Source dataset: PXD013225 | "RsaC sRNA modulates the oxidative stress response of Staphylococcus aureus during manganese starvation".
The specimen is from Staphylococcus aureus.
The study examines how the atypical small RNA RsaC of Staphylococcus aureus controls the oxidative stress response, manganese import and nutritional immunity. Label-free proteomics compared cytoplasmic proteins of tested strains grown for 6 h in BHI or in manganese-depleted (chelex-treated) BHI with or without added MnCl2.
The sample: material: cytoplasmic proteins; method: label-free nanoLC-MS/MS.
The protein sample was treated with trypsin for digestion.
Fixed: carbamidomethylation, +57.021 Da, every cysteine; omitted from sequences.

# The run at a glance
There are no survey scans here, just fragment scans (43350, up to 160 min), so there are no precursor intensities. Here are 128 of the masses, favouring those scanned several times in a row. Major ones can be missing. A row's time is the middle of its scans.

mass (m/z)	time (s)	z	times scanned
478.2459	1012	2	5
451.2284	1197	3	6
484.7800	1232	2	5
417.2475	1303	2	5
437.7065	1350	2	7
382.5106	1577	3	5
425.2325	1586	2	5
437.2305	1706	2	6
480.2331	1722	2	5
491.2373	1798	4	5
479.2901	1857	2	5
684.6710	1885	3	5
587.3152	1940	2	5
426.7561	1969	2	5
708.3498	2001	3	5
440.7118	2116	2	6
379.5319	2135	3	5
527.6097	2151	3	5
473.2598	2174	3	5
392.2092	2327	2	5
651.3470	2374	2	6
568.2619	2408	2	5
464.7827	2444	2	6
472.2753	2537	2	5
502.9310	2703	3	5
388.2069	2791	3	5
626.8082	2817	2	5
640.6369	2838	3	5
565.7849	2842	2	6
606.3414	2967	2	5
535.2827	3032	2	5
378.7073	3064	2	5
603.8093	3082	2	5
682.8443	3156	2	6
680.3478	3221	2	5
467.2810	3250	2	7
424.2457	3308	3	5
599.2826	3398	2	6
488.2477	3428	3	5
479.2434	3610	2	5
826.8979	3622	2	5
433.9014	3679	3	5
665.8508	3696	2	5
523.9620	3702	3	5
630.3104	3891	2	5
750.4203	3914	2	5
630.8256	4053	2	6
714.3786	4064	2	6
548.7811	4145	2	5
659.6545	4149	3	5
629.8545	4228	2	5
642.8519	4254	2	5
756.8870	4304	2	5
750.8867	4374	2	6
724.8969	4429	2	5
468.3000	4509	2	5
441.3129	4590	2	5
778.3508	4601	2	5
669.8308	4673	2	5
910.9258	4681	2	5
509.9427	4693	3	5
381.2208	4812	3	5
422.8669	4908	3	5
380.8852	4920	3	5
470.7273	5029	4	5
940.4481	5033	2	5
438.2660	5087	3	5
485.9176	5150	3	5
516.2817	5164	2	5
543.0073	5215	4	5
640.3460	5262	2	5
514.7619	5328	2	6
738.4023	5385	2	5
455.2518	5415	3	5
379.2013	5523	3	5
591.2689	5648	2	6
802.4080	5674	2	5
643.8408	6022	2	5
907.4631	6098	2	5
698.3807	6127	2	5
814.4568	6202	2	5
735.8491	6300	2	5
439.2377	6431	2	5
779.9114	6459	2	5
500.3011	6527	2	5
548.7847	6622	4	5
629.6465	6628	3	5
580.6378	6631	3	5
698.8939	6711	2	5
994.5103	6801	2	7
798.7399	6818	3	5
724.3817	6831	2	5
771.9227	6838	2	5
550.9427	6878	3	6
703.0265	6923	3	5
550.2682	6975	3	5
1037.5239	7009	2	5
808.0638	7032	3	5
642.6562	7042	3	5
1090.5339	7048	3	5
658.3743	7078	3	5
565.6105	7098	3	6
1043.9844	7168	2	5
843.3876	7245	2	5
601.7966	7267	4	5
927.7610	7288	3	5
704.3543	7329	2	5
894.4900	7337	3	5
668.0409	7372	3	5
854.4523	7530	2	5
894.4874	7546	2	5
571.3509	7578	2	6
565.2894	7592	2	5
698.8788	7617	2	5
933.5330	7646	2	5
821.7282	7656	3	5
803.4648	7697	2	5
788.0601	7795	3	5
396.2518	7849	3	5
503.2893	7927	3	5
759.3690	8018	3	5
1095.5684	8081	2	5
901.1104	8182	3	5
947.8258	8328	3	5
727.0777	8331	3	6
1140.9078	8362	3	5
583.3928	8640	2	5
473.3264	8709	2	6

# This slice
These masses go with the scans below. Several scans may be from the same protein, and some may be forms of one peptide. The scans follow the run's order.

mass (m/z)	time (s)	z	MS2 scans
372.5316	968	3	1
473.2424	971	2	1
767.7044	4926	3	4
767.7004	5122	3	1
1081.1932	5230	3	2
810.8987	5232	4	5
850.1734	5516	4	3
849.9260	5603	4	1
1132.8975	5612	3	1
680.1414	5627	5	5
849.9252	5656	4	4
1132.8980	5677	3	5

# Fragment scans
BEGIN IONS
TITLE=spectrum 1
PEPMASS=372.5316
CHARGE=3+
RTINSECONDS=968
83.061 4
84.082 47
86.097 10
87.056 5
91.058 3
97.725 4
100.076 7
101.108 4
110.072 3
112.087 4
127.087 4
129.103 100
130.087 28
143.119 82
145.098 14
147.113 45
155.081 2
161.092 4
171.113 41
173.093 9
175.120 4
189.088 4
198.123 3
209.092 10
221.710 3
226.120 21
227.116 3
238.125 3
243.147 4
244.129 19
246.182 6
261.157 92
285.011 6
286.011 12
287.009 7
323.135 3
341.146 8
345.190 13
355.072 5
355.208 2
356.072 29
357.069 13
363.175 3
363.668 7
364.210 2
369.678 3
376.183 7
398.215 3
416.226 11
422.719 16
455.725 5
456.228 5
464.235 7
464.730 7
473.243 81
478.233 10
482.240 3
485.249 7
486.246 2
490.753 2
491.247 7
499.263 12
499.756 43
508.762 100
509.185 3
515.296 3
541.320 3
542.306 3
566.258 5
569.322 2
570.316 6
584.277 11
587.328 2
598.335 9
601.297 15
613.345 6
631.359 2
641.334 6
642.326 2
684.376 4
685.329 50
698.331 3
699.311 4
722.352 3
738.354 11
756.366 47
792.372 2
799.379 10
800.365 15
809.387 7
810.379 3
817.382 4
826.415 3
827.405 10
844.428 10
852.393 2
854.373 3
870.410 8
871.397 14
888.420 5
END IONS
Interpretation: VATSRPQDNK
Chance of being right: 99%
Protein: Cell cycle protein GpsB (gpsB, Q99U42)
Labelled peaks: imm K-NH3 (84.082), imm N (87.056), imm K (101.108), imm R-NH3 (112.087), y1-H2O (129.103), y1-NH3 (130.087), a2 (143.119), int(AT-CO) (145.098), y1 (147.113), int(AT-H2O) (155.081), int(TS-CO) (161.092), b2 (171.113), int(AT) (173.093), int(TS) (189.088), int(PQ-CO) (198.123), int(PQ) (226.120), y2-H2O (243.147), y2-NH3 (244.129), y2 (261.157), int(PQD) (341.146), int(TSR) (345.190), y3 (376.183), int(ATSR) (416.226), y7++ (422.719), y8-H2O++ (464.235), y8-NH3++ (464.730), y8++ (473.243), y9-H2O++ (499.756), y9++ (508.762), b5 (515.296), y5 (601.297), y7-H2O (826.415), y7-NH3 (827.405), y7 (844.428)

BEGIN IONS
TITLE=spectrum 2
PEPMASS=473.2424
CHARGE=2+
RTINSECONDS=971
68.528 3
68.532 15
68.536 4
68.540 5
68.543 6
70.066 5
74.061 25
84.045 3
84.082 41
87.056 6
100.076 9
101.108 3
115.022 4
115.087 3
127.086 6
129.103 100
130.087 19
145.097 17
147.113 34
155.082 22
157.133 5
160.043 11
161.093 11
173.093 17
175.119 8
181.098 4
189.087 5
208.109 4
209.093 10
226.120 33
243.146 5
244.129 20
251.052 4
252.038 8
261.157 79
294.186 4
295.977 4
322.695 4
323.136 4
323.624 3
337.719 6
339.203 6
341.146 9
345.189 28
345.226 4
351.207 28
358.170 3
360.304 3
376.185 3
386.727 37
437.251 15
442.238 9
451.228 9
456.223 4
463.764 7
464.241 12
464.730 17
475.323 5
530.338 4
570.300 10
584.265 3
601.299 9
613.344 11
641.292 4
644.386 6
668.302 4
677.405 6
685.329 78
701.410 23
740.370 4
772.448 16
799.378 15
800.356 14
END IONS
Relative to scan 1, the neutral mass is about 170.10 Da lighter. The peaks in common include scan 1's y1, y2, y3 and y5. Shifted by that mass: scan 1's b5 to 345.189 (b3 here).
Interpretation: TSRPQDNK
Chance of being right: 99%
Protein: Cell cycle protein GpsB (gpsB, Q99U42)
Labelled peaks: imm P (70.066), a1 (74.061), imm Q-NH3 (84.045), imm K-NH3 (84.082), imm N (87.056), imm K (101.108), y1-H2O (129.103), y1-NH3 (130.087), y1 (147.113), a2 (161.093), b2 (189.087), y2-H2O (243.146), y2-NH3 (244.129), y2 (261.157), int(PQD) (341.146), b3 (345.189), y3-H2O (358.170), y3 (376.185), b4 (442.238), parent-H2O++ (464.241), parent-NH3++ (464.730), b5 (570.300), y5-NH3 (584.265), y5 (601.299), b6-NH3 (668.302), b6 (685.329), y6-NH3 (740.370), b7 (799.378)

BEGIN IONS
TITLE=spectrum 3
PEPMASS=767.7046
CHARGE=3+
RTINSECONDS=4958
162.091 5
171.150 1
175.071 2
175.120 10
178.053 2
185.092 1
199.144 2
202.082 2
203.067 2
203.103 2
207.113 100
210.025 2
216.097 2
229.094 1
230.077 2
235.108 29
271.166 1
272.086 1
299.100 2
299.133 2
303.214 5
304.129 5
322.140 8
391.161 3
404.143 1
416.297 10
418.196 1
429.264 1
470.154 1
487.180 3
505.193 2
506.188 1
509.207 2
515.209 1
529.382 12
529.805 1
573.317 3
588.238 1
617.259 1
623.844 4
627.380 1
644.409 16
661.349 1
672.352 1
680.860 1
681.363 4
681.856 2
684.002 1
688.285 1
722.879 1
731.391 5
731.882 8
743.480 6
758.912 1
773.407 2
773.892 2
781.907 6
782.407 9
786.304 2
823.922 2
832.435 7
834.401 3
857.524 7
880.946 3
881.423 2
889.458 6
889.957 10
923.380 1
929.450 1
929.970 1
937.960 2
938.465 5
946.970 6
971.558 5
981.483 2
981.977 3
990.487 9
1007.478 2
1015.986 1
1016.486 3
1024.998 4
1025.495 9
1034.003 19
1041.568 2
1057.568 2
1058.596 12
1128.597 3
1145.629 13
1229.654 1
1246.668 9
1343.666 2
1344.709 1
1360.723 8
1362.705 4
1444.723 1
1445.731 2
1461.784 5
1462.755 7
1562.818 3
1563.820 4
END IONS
Interpretation: SFSSN[Deamidated]NTTTNTSSNNVDILKR
Chance of being right: 85%
Could also be: SFSSNN[Deamidated]TTTNTSSNNVDILKR, 10%
The doubt is over which residue is modified.
Protein: Cell cycle protein GpsB (gpsB, Q99U42)
Labelled peaks, taking the likeliest candidate: int(SS) (175.071), y1 (175.120), int(TT-H2O) (185.092), int(SN) (202.082), int(SN[Deamidated]) (203.067), int(TT) (203.103), a2 (207.113), int(NT) (216.097), int(NN) (229.094), int(N[Deamidated]N) (230.077), b2 (235.108), y2 (303.214), b3-H2O (304.129), b3 (322.140), b4-H2O (391.161), int(SSN[Deamidated]N) (404.143), y3 (416.297), int(NTTT) (418.196), y7++ (429.264), b5-H2O (506.188), y4 (529.382), y9++ (529.805), y10++ (573.317), y11++ (623.844), y5-NH3 (627.380), y5 (644.409), y12-NH3++ (672.352), y12++ (680.860), y13-NH3++ (722.879), y13++ (731.391), y6 (743.480), y14-NH3++ (773.407), y14++ (781.907), y14++ 13C (782.407), y15-NH3++ (823.922), y15++ (832.435), y7 (857.524), y16-NH3++ (880.946), y16++ (889.458), y16++ 13C (889.957), b9-H2O (923.380), y17-H2O++ (937.960), y17-NH3++ (938.465), y17++ (946.970), y8 (971.558), y18-H2O++ (981.483), y18-NH3++ (981.977), y18++ (990.487), y19-H2O++ (1024.998), y19-NH3++ (1025.495), y19++ (1034.003), y9-NH3 (1041.568), y9 (1058.596), y10-NH3 (1128.597), y10 (1145.629), y11-NH3 (1229.654), y11 (1246.668), y12 (1360.723), y13 (1461.784), y14 (1562.818), y14 13C (1563.820)

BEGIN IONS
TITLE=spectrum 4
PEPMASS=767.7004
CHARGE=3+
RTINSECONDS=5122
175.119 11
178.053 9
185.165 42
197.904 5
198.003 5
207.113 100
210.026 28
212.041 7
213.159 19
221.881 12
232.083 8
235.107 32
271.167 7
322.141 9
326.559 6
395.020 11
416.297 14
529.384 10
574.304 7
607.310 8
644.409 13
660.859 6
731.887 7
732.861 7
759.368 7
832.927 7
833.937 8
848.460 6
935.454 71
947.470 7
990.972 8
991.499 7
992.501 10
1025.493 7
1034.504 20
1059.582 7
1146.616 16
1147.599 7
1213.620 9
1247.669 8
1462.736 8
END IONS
The same precursor as scan 3, but 3 min later. A modification may sit on another residue here, which would move the fragments between the two sites. Recurring here: scan 3's b2, b3, y1, y3, y4 and y5.
Interpretation: SFSSNNTTTNTSSN[Deamidated]NVDILKR
Chance of being right: 55%
Could also be: SFSSNNTTTNTSSNN[Deamidated]VDILKR, 40%
The doubt is over which residue is modified.
Protein: Cell cycle protein GpsB (gpsB, Q99U42)
Labelled peaks, taking the likeliest candidate: y1 (175.119), a2 (207.113), b2 (235.107), b3 (322.141), y3 (416.297), y4 (529.384), y5 (644.409), y13++ (731.887), y15++ (832.927), y19-NH3++ (1025.493), y9 (1059.582), y10 (1146.616), y11 (1247.669)

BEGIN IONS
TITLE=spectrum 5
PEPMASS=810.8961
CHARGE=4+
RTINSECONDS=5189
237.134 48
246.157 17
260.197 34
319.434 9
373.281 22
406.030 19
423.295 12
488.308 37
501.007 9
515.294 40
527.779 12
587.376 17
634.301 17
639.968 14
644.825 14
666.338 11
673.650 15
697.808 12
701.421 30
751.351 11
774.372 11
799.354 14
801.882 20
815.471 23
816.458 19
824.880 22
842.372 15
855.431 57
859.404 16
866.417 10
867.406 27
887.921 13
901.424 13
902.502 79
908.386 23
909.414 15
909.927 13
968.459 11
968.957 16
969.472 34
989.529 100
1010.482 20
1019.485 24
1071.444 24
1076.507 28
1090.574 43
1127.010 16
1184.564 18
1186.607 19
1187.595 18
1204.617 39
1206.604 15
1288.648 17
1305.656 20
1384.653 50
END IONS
Interpretation: VATSRPQDNKSFSSNNTTTNTSSNNVDILK
Chance of being right: 99%
Protein: Cell cycle protein GpsB (gpsB, Q99U42)
Labelled peaks: y2 (260.197), y3 (373.281), y4 (488.308), b5 (515.294), y5 (587.376), y12-NH3++ (644.825), b12++ (666.338), y6 (701.421), b21+++ (751.351), b15-NH3++ (801.882), y7 (815.471), b8 (855.431), b16++ (867.406), y8 (902.502), b17-NH3++ (909.414), b18++ (968.459), b18++ 13C (968.957), b9 (969.472), y9 (989.529), b19-NH3++ (1010.482), y10 (1090.574), y22-H2O++ (1184.564), y11-H2O (1186.607), y11-NH3 (1187.595), y11 (1204.617), y12-NH3 (1288.648), y12 (1305.656)

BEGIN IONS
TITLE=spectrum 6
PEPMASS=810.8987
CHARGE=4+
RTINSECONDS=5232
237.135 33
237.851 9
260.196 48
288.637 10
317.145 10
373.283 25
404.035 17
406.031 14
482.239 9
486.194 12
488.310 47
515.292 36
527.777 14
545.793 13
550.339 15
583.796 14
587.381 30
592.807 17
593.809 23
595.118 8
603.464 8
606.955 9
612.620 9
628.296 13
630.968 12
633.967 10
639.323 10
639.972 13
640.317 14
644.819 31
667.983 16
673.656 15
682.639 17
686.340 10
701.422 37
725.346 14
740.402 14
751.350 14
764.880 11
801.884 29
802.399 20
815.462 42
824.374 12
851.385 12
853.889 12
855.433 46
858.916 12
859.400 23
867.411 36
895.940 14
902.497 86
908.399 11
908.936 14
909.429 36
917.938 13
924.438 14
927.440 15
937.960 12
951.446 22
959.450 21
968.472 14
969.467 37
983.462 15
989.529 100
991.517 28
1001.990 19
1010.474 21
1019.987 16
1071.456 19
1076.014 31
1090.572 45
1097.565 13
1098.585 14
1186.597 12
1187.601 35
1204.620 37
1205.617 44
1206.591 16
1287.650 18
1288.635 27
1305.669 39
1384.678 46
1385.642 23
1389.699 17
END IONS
Same precursor as scan 5. Shared peaks include scan 5's y5, y6, y7, y8, y9, y10, y11 and y12.
Interpretation: VATSRPQDNKSFSSNNTTTNTSSNNVDILK
Chance of being right: 99%
Protein: Cell cycle protein GpsB (gpsB, Q99U42)
Labelled peaks: y2 (260.196), int(NTT) (317.145), y3 (373.283), y4 (488.310), b5 (515.292), y10++ (545.793), b11-H2O++ (583.796), y5 (587.381), b11++ (592.807), y11-H2O++ (593.809), y12-NH3++ (644.819), y6 (701.422), b7 (740.402), b21+++ (751.350), b15-NH3++ (801.884), y15-H2O++ (802.399), y7 (815.462), b8 (855.433), b16-NH3++ (858.916), b16++ (867.411), y8 (902.497), b17-H2O++ (908.936), y25+++ (909.429), b17++ (917.938), b9-H2O (951.446), b18-H2O++ (959.450), b18++ (968.472), b9 (969.467), y9 (989.529), b19-NH3++ (1010.474), y19-H2O++ (1019.987), b20++ (1076.014), y10 (1090.572), b10 (1097.565), y11-H2O (1186.597), y11-NH3 (1187.601), y11 (1204.620), y11 13C (1205.617), y12-H2O (1287.650), y12-NH3 (1288.635), y12 (1305.669), y13-NH3 (1389.699)

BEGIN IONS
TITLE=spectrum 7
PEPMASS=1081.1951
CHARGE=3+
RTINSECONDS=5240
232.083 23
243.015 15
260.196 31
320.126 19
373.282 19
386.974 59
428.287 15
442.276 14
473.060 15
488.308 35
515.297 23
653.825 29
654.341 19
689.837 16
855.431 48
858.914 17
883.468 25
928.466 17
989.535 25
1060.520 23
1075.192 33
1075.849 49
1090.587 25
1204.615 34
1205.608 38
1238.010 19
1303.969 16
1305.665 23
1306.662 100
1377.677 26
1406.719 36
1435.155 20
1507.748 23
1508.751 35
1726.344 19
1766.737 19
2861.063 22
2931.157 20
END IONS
Interpretation: VATSRPQDNKSFSSNNTTTNTSSNNVDILK via the M+1 peak
Chance of being right: 50%
Could also be: VATSRPQDNKSFSSN[Deamidated]NTTTNTSSNNVDILK, 15%; VATSRPQDN[Deamidated]KSFSSNNTTTNTSSNNVDILK, 10%; VATSRPQDNKSFSSNN[Deamidated]TTTNTSSNNVDILK, 10%
Deamidation and a 13C precursor both add about 1 Da.
Protein: Cell cycle protein GpsB (gpsB, Q99U42)
Labelled peaks, taking the likeliest candidate: y2 (260.196), y3 (373.282), y4 (488.308), b5 (515.297), b8 (855.431), b16-NH3++ (858.914), y9 (989.535), parent-NH3+++ (1075.192), y10 (1090.587), y11 (1204.615), y11 13C (1205.608), y12 (1305.665), y12 13C (1306.662), y13 (1406.719), y14 (1507.748), y14 13C (1508.751)

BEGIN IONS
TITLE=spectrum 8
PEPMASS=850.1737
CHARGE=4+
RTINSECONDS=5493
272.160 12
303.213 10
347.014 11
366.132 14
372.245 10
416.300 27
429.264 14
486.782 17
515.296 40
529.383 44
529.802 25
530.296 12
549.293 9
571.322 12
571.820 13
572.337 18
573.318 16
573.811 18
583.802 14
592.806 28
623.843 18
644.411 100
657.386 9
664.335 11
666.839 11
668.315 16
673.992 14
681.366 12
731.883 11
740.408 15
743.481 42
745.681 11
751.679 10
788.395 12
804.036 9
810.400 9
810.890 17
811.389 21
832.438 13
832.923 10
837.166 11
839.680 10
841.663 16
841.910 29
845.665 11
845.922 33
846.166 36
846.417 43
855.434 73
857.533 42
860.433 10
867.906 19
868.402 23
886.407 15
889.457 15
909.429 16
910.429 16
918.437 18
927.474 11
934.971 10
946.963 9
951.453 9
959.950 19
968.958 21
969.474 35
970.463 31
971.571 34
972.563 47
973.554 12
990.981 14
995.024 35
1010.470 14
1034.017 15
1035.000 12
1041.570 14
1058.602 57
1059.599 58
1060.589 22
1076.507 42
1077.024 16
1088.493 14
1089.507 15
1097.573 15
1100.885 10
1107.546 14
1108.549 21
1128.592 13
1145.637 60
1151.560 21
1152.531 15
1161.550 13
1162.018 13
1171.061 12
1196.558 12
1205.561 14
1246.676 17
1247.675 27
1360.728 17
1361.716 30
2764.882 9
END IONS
Relative to scan 3, this peptide measures about 1096.57 Da heavier. Recurring here: that scan's y10++, y11, y11++, y12, y15++, y16++, y17++ and y19++.
Interpretation: VATSRPQDNKSFSSN[Deamidated]NTTTNTSSNNVDILKR
Chance of being right: 90%
Could also be: VATSRPQDNKSFSSNN[Deamidated]TTTNTSSNNVDILKR, 5%
The doubt is over which residue is modified.
Protein: Cell cycle protein GpsB (gpsB, Q99U42)
Labelled peaks, taking the likeliest candidate: b3 (272.160), y2 (303.213), y6++ (372.245), y3 (416.300), y7++ (429.264), b5 (515.296), y4 (529.383), y9++ (529.802), b10++ (549.293), y10++ (573.318), b11-H2O++ (583.802), b11++ (592.806), y11++ (623.843), y5 (644.411), b7 (740.408), y6 (743.481), b21+++ (751.679), y22+++ (810.400), b15++ (810.890), b15++ 13C (811.389), y15++ (832.438), parent-H2O++++ (845.665), parent-NH3++++ (845.922), parent-NH3++++ 13C (846.166), parent-NH3++++ 13C2 (846.417), b8 (855.434), y7 (857.533), b16++ (867.906), b16++ 13C (868.402), y16++ (889.457), b17-H2O++ (909.429), b17++ (918.437), y17++ (946.963), b9-H2O (951.453), b18-H2O++ (959.950), b18++ (968.958), b9 (969.474), y8 (971.571), b19-H2O++ (1010.470), y19++ (1034.017), y9-NH3 (1041.570), y9 (1058.602), y9 13C (1059.599), b20++ (1076.507), b10 (1097.573), y20++ (1107.546), y10-NH3 (1128.592), y10 (1145.637), b22-H2O++ (1161.550), b22-NH3++ (1162.018), b23-NH3++ (1205.561), y11 (1246.676), y12 (1360.728)

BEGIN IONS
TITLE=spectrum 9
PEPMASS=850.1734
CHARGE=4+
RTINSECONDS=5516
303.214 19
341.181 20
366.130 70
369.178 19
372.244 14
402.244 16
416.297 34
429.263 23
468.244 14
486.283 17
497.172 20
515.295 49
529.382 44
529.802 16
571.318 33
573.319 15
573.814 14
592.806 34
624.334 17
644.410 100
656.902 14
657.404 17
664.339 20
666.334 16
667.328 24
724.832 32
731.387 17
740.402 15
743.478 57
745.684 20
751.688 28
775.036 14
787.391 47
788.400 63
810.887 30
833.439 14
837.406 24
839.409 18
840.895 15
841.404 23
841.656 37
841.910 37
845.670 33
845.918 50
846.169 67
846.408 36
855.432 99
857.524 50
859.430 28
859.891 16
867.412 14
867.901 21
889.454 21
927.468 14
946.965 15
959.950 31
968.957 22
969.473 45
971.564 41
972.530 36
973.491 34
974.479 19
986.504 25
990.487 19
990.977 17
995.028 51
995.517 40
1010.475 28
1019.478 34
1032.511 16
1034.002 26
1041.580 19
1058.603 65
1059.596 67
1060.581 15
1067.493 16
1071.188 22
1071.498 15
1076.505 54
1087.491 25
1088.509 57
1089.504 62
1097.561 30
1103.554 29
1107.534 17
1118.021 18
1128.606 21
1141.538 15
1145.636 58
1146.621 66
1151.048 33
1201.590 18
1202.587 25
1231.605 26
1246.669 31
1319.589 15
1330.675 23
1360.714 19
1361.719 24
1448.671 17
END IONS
The same precursor as scan 8 and at about the same time. Shared peaks include scan 8's y10, y10++, y11, y12, y16++, y17++, y19++ and y20++.
Interpretation: VATSRPQDNKSFSSN[Deamidated]NTTTNTSSNNVDILKR
Chance of being right: 95%
Protein: Cell cycle protein GpsB (gpsB, Q99U42)
Labelled peaks: y2 (303.214), b4-H2O (341.181), y6++ (372.244), y3 (416.297), y7++ (429.263), y8++ (486.283), b5 (515.295), y4 (529.382), y9++ (529.802), y10++ (573.319), b11++ (592.806), y5 (644.410), b12++ (666.334), y13++ (731.387), b7 (740.402), y6 (743.478), b21+++ (751.688), b15++ (810.887), parent-H2O++++ (845.670), parent-NH3++++ (845.918), parent-NH3++++ 13C (846.169), b8 (855.432), y7 (857.524), b16++ (867.901), y16++ (889.454), y17++ (946.965), b18-H2O++ (959.950), b18++ (968.957), b9 (969.473), y8 (971.564), y18++ (990.487), b19-H2O++ (1010.475), b19++ (1019.478), y19++ (1034.002), y9-NH3 (1041.580), y9 (1058.603), y9 13C (1059.596), b20-H2O++ (1067.493), b20++ (1076.505), b10 (1097.561), y20++ (1107.534), b21-H2O++ (1118.021), y10-NH3 (1128.606), y10 (1145.636), y21++ (1151.048), y11 (1246.669), b25-NH3++ (1319.589), y12 (1360.714), y12 13C (1361.719)

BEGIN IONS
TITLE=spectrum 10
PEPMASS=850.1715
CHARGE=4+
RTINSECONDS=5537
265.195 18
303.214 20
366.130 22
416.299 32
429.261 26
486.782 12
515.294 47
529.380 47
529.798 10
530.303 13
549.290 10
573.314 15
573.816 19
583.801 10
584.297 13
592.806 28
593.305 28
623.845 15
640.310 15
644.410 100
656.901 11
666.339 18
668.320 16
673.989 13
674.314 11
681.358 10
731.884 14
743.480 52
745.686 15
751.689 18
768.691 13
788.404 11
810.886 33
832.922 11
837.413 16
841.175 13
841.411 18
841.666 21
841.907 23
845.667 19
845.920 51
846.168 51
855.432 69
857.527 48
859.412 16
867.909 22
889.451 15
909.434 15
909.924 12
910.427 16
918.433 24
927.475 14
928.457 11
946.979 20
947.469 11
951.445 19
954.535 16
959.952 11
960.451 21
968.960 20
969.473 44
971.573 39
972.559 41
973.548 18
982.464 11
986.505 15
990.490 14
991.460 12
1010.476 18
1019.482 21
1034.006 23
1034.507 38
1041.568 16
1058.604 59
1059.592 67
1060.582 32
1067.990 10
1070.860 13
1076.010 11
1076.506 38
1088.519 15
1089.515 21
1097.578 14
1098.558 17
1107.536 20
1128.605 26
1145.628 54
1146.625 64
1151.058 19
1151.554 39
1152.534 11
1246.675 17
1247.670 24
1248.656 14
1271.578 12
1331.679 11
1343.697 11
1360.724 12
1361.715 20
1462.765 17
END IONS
Same precursor as scan 9 and at about the same time. Recurring here: that scan's y11, y12, y16++, y17++, y18++, y19++, y20++ and y21++.
Interpretation: VATSRPQDNKSFSSN[Deamidated]NTTTNTSSNNVDILKR
Chance of being right: 95%
Protein: Cell cycle protein GpsB (gpsB, Q99U42)
Labelled peaks: y4++ (265.195), y2 (303.214), y3 (416.299), y7++ (429.261), b5 (515.294), y4 (529.380), y9++ (529.798), y9++ 13C (530.303), b10++ (549.290), y10++ (573.314), y10++ 13C (573.816), b11-H2O++ (583.801), b11-NH3++ (584.297), b11++ (592.806), y16+++ (593.305), y11++ (623.845), y5 (644.410), b12++ (666.339), y6 (743.480), b21+++ (751.689), b15++ (810.886), b8-H2O (837.413), parent-H2O++++ (845.667), parent-NH3++++ (845.920), parent-NH3++++ 13C (846.168), b8 (855.432), y7 (857.527), b16++ (867.909), y16++ (889.451), b17-H2O++ (909.434), b17-NH3++ (909.924), b17-NH3++ 13C (910.427), b17++ (918.433), y17++ (946.979), y8-NH3 (954.535), b18-H2O++ (959.952), b18-NH3++ (960.451), b18++ (968.960), b9 (969.473), y8 (971.573), y18++ (990.490), b19-H2O++ (1010.476), b19++ (1019.482), y19++ (1034.006), y19++ 13C (1034.507), y9-NH3 (1041.568), y9 (1058.604), b20-NH3++ (1067.990), b20++ (1076.506), b10 (1097.578), y20++ (1107.536), y10-NH3 (1128.605), y10 (1145.628), y10 13C (1146.625), y21++ (1151.058), y21++ 13C (1151.554), y11 (1246.675), y11 13C (1247.670), b12 (1331.679), y12-NH3 (1343.697), y12 (1360.724)

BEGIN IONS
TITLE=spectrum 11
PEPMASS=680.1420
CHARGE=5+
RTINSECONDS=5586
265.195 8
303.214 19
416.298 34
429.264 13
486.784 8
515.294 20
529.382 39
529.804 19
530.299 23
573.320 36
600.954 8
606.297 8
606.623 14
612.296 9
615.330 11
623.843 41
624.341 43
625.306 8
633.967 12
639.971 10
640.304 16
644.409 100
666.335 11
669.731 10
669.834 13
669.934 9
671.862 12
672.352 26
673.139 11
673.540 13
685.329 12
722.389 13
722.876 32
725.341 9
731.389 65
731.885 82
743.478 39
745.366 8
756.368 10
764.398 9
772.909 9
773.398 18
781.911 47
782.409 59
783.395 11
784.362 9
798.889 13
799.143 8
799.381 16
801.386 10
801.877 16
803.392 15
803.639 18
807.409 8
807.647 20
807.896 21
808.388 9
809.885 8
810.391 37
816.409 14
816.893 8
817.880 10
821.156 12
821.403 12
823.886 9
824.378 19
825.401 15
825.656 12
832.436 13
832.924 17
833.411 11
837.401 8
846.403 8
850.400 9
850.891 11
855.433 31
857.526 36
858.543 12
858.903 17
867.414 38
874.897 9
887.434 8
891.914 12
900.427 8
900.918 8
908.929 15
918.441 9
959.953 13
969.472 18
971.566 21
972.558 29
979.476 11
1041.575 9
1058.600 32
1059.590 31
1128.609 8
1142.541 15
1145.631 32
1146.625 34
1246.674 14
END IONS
Relative to scan 10, the neutral mass is about 0.98 Da lighter. The peaks in common include that scan's y7++, y8, y9, y9++, y10, y10++, y11 and y11++. Shifted by that mass, divided by the ion's charge: scan 10's b15++ to 810.391, b16++ to 867.414.
Interpretation: VATSRPQDNKSFSSNNTTTNTSSNNVDILKR
Chance of being right: 99%
Protein: Cell cycle protein GpsB (gpsB, Q99U42)
Labelled peaks: y4++ (265.195), y2 (303.214), y3 (416.298), y7++ (429.264), b5 (515.294), y4 (529.382), y9++ (529.804), y10++ (573.320), b17+++ (612.296), y11-NH3++ (615.330), y11++ (623.843), y11++ 13C (624.341), y5 (644.409), b12++ (666.335), y12-H2O++ (671.862), y12-NH3++ (672.352), b7-H2O (722.389), y13-NH3++ (722.876), y13++ (731.389), y13++ 13C (731.885), y6 (743.478), y14-H2O++ (772.909), y14-NH3++ (773.398), y14++ (781.911), y14++ 13C (782.409), b15-H2O++ (801.386), b15-NH3++ (801.877), b15++ (810.391), y15++ (832.436), b8 (855.433), y7 (857.526), b16-NH3++ (858.903), b16++ (867.414), b17-H2O++ (908.929), b18-NH3++ (959.953), b9 (969.472), y8 (971.566), y9-NH3 (1041.575), y9 (1058.600), y10-NH3 (1128.609), y10 (1145.631), y10 13C (1146.625), y11 (1246.674)

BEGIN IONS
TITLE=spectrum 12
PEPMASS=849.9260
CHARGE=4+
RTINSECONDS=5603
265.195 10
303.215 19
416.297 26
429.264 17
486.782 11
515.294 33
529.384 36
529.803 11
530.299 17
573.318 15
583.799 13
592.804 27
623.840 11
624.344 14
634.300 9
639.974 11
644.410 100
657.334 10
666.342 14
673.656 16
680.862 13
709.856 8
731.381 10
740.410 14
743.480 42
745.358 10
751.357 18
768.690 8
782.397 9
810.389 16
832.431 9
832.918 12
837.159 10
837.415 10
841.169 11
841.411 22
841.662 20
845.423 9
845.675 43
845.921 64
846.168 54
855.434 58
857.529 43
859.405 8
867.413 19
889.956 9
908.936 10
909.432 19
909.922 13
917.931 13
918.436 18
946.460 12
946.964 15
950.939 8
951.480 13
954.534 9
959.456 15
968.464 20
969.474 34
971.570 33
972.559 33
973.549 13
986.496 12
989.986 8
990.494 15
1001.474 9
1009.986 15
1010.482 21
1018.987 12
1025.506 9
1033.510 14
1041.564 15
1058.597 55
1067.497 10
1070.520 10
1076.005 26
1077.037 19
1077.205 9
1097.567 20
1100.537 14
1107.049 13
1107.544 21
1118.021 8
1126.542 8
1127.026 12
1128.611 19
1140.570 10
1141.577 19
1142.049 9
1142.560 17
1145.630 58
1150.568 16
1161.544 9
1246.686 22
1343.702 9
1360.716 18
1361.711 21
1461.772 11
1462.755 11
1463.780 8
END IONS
The same neutral mass as scan 11, in a different charge state and at about the same time. Shared peaks include that scan's y9, y9++, y10, y10++, y11, y11++, y13++ and y15++.
Interpretation: VATSRPQDNKSFSSNNTTTNTSSNNVDILKR
Chance of being right: 99%
Protein: Cell cycle protein GpsB (gpsB, Q99U42)
Labelled peaks: y4++ (265.195), y2 (303.215), y3 (416.297), y7++ (429.264), b5 (515.294), y4 (529.384), y9++ (529.803), y10++ (573.318), b11-H2O++ (583.799), b11++ (592.804), y11++ (623.840), y11++ 13C (624.344), y5 (644.410), b12-H2O++ (657.334), b12++ (666.342), y12++ (680.862), b13++ (709.856), y13++ (731.381), b7 (740.410), y6 (743.480), b21+++ (751.357), b15++ (810.389), y15++ (832.431), b8-H2O (837.415), parent-H2O++++ (845.423), parent-NH3++++ (845.675), parent-NH3++++ 13C (845.921), parent-NH3++++ 13C2 (846.168), b8 (855.434), y7 (857.529), b16++ (867.413), b17-H2O++ (908.936), b17-NH3++ (909.432), b17++ (917.931), b26+++ (918.436), b9-H2O (951.480), y8-NH3 (954.534), b18-H2O++ (959.456), b18++ (968.464), b9 (969.474), y8 (971.570), y18++ (989.986), y18++ 13C (990.494), b19-H2O++ (1009.986), b19-NH3++ (1010.482), b19++ (1018.987), y19++ (1033.510), y9-NH3 (1041.564), y9 (1058.597), b20-NH3++ (1067.497), b20++ (1076.005), b10 (1097.567), y20++ (1107.049), y20++ 13C (1107.544), b21-NH3++ (1118.021), b21++ (1126.542), y10-NH3 (1128.611), y21-NH3++ (1142.049), y21-NH3++ 13C (1142.560), y10 (1145.630), y21++ (1150.568), b22-NH3++ (1161.544), y11 (1246.686), y12-NH3 (1343.702), y12 (1360.716), y12 13C (1361.711), y13 (1461.772)

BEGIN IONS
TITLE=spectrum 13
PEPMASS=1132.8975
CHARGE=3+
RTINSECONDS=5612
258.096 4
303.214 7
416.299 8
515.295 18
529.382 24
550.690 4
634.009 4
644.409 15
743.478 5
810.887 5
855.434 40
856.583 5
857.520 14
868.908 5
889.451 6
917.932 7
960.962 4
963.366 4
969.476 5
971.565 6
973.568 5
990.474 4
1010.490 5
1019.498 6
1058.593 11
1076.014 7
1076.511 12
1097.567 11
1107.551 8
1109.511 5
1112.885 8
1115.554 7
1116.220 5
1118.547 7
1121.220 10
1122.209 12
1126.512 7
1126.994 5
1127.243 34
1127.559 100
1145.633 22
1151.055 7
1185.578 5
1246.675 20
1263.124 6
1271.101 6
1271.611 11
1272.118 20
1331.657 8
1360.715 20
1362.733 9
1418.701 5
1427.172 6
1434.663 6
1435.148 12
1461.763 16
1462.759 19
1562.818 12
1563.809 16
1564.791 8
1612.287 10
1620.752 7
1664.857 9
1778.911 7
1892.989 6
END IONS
The same neutral mass as scan 11, at another charge and at about the same time. The peaks in common include scan 11's y4, y5, y6, y7, y8, y9, y10 and y11.
Interpretation: VATSRPQDNKSFSSNNTTTNTSSNNVDILKR
Chance of being right: 99%
Protein: Cell cycle protein GpsB (gpsB, Q99U42)
Labelled peaks: y2 (303.214), y3 (416.299), b5 (515.295), y4 (529.382), y5 (644.409), y6 (743.478), b8 (855.434), y7 (857.520), y16++ (889.451), b17++ (917.932), b9 (969.476), y8 (971.565), b19-NH3++ (1010.490), y9 (1058.593), b20++ (1076.014), b20++ 13C (1076.511), b10 (1097.567), b21++ (1126.512), y10 (1145.633), y11 (1246.675), y23-NH3++ (1263.124), y23++ (1271.611), y23++ 13C (1272.118), b12 (1331.657), y12 (1360.715), b13 (1418.701), b27++ (1434.663), y13 (1461.763), y13 13C (1462.759), y14 (1562.818), y14 13C (1563.809)

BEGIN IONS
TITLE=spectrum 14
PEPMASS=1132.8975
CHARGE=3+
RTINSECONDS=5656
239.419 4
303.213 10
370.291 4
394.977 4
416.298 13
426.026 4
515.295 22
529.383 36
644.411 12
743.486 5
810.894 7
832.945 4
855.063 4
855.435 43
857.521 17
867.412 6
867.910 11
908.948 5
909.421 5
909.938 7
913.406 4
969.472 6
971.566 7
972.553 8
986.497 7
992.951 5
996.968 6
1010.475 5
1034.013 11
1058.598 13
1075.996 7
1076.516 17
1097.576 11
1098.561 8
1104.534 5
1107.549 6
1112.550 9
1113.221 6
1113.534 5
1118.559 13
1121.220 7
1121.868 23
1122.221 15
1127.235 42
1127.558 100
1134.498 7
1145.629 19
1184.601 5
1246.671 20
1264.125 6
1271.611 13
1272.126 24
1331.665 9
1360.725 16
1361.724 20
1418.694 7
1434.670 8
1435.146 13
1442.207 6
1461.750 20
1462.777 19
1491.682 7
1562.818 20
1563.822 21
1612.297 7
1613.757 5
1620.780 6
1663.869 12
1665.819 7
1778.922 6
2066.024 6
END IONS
Same precursor as scan 13. The peaks in common include that scan's y8, y9, y10, y11, y12, y13, y14 and y23++.
Interpretation: VATSRPQDNKSFSSNNTTTNTSSNNVDILKR
Chance of being right: 99%
Protein: Cell cycle protein GpsB (gpsB, Q99U42)
Labelled peaks: y2 (303.213), y3 (416.298), b5 (515.295), y4 (529.383), y5 (644.411), y6 (743.486), b8 (855.435), y7 (857.521), b16++ (867.412), b16++ 13C (867.910), b17-H2O++ (908.948), b17-NH3++ (909.421), b9 (969.472), y8 (971.566), b19-NH3++ (1010.475), y9 (1058.598), b20++ (1075.996), b10 (1097.576), parent-NH3+++ (1127.235), y10 (1145.629), b11 (1184.601), y11 (1246.671), y23++ (1271.611), b12 (1331.665), y12 (1360.725), y12 13C (1361.724), b13 (1418.694), b27++ (1434.670), y13 (1461.750), y14 (1562.818), y14 13C (1563.822), y29++ (1613.757), y15 (1663.869), y19 (2066.024)

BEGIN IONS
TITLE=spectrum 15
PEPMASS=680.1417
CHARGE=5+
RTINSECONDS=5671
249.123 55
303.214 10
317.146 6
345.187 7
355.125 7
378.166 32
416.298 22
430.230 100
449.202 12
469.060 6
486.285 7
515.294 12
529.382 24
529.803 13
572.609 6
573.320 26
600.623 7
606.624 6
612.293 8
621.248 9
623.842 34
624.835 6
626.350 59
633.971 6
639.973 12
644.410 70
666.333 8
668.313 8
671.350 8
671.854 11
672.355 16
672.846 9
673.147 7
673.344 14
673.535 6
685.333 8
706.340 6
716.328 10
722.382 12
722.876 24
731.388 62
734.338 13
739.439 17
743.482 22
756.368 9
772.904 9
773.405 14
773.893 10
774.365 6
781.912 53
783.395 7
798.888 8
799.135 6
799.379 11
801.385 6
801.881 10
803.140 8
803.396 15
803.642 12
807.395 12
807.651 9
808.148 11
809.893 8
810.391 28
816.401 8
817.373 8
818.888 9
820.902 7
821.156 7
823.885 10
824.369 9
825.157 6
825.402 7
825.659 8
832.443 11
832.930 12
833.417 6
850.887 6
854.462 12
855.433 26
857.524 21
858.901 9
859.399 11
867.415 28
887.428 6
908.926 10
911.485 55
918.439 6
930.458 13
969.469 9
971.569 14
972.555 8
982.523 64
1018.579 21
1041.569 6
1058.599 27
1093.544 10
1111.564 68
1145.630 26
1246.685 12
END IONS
The same neutral mass as scan 13, at another charge. Recurring here: that scan's y4, y5, y6, y7, y8, y9, y10 and y11.
Interpretation: VATSRPQDNKSFSSNNTTTNTSSNNVDILKR
Chance of being right: 99%
Protein: Cell cycle protein GpsB (gpsB, Q99U42)
Labelled peaks: y2 (303.214), int(NTT) (317.146), int(TSR) (345.187), y3 (416.298), y8++ (486.285), b5 (515.294), y4 (529.382), y9++ (529.803), y10++ (573.320), b17+++ (612.293), y11++ (623.842), y5 (644.410), b12++ (666.333), y12-H2O++ (671.854), y12-NH3++ (672.355), y13-NH3++ (722.876), y13++ (731.388), y6 (743.482), y14-H2O++ (772.904), y14-NH3++ (773.405), y14++ (781.912), b15-H2O++ (801.385), b15-NH3++ (801.881), b15++ (810.391), y15++ (832.443), b8 (855.433), y7 (857.524), b16-NH3++ (858.901), b16-NH3++ 13C (859.399), b16++ (867.415), b17-H2O++ (908.926), b26+++ (918.439), b9 (969.469), y8 (971.569), y9-NH3 (1041.569), y9 (1058.599), y10 (1145.630), y11 (1246.685)

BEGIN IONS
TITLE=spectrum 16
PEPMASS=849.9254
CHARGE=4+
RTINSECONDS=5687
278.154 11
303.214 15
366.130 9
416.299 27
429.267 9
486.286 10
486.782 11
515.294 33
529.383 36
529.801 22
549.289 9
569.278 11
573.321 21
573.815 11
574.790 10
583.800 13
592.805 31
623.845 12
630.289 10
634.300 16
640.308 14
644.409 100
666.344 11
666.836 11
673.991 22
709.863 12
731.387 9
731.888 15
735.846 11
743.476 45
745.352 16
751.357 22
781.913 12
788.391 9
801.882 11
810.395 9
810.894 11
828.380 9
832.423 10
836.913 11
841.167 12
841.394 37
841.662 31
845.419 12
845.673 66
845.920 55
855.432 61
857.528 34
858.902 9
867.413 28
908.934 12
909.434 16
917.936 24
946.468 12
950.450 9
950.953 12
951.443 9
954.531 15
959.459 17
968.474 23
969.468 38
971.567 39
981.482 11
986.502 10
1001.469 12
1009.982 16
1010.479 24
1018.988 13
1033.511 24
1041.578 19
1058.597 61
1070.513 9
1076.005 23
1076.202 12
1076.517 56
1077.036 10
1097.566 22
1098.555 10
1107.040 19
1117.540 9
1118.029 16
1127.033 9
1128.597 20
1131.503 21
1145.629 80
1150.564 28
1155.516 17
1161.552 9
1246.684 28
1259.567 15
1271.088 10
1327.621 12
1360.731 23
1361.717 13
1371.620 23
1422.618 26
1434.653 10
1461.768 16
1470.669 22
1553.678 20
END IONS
Same neutral mass as scan 15, at another charge and at about the same time. The peaks in common include scan 15's y9, y9++, y10, y10++, y11, y11++, y13++ and y14++.
Interpretation: VATSRPQDNKSFSSNNTTTNTSSNNVDILKR
Chance of being right: 99%
Protein: Cell cycle protein GpsB (gpsB, Q99U42)
Labelled peaks: y2 (303.214), y3 (416.299), y7++ (429.267), y8++ (486.286), b5 (515.294), y4 (529.383), y9++ (529.801), b10++ (549.289), y10++ (573.321), b11-H2O++ (583.800), b11++ (592.805), y11++ (623.845), y5 (644.409), b12++ (666.344), b13++ (709.863), y13++ (731.387), y13++ 13C (731.888), y6 (743.476), b21+++ (751.357), y14++ (781.913), b15-NH3++ (801.882), b15++ (810.395), b15++ 13C (810.894), parent-H2O++++ (845.419), parent-NH3++++ (845.673), parent-NH3++++ 13C (845.920), b8 (855.432), y7 (857.528), b16-NH3++ (858.902), b16++ (867.413), b17-H2O++ (908.934), b17-NH3++ (909.434), b17++ (917.936), y17++ (946.468), y8-NH3 (954.531), b18-H2O++ (959.459), b18++ (968.474), b9 (969.468), y8 (971.567), y18-NH3++ (981.482), b19-H2O++ (1009.982), b19-NH3++ (1010.479), b19++ (1018.988), y19++ (1033.511), y9-NH3 (1041.578), y9 (1058.597), b20++ (1076.005), y29+++ (1076.202), b10 (1097.566), y20++ (1107.040), b21-H2O++ (1117.540), b21-NH3++ (1118.029), y10-NH3 (1128.597), y10 (1145.629), y21++ (1150.564), b22-NH3++ (1161.552), y11 (1246.684), b25++ (1327.621), y12 (1360.731), b27++ (1434.653), y13 (1461.768)

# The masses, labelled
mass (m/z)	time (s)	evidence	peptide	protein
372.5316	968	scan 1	VATSRPQDNK	gpsB
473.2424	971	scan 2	TSRPQDNK	gpsB
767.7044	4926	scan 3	SFSSN[Deamidated]NTTTNTSSNNVDILKR (site uncertain)	gpsB
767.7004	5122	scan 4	SFSSNNTTTNTSSN[Deamidated]NVDILKR (site uncertain)	gpsB
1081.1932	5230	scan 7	VATSRPQDNKSFSSNNTTTNTSSNNVDILK via the M+1 peak (uncertain)	gpsB
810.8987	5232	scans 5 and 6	VATSRPQDNKSFSSNNTTTNTSSNNVDILK	gpsB
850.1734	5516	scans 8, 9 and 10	VATSRPQDNKSFSSN[Deamidated]NTTTNTSSNNVDILKR	gpsB
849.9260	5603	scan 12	VATSRPQDNKSFSSNNTTTNTSSNNVDILKR	gpsB
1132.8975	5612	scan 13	VATSRPQDNKSFSSNNTTTNTSSNNVDILKR	gpsB
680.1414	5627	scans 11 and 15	VATSRPQDNKSFSSNNTTTNTSSNNVDILKR	gpsB
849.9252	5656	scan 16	VATSRPQDNKSFSSNNTTTNTSSNNVDILKR	gpsB
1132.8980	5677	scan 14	VATSRPQDNKSFSSNNTTTNTSSNNVDILKR	gpsB

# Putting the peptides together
- Scans 1, 2, 3, 4, 5, 6, 7, 8, 9, 10, 11, 12, 13, 14, 15 and 16: 5 peptides of Cell cycle protein GpsB (gpsB, Q99U42). These scans cover residues 73-103 of its 114 residues.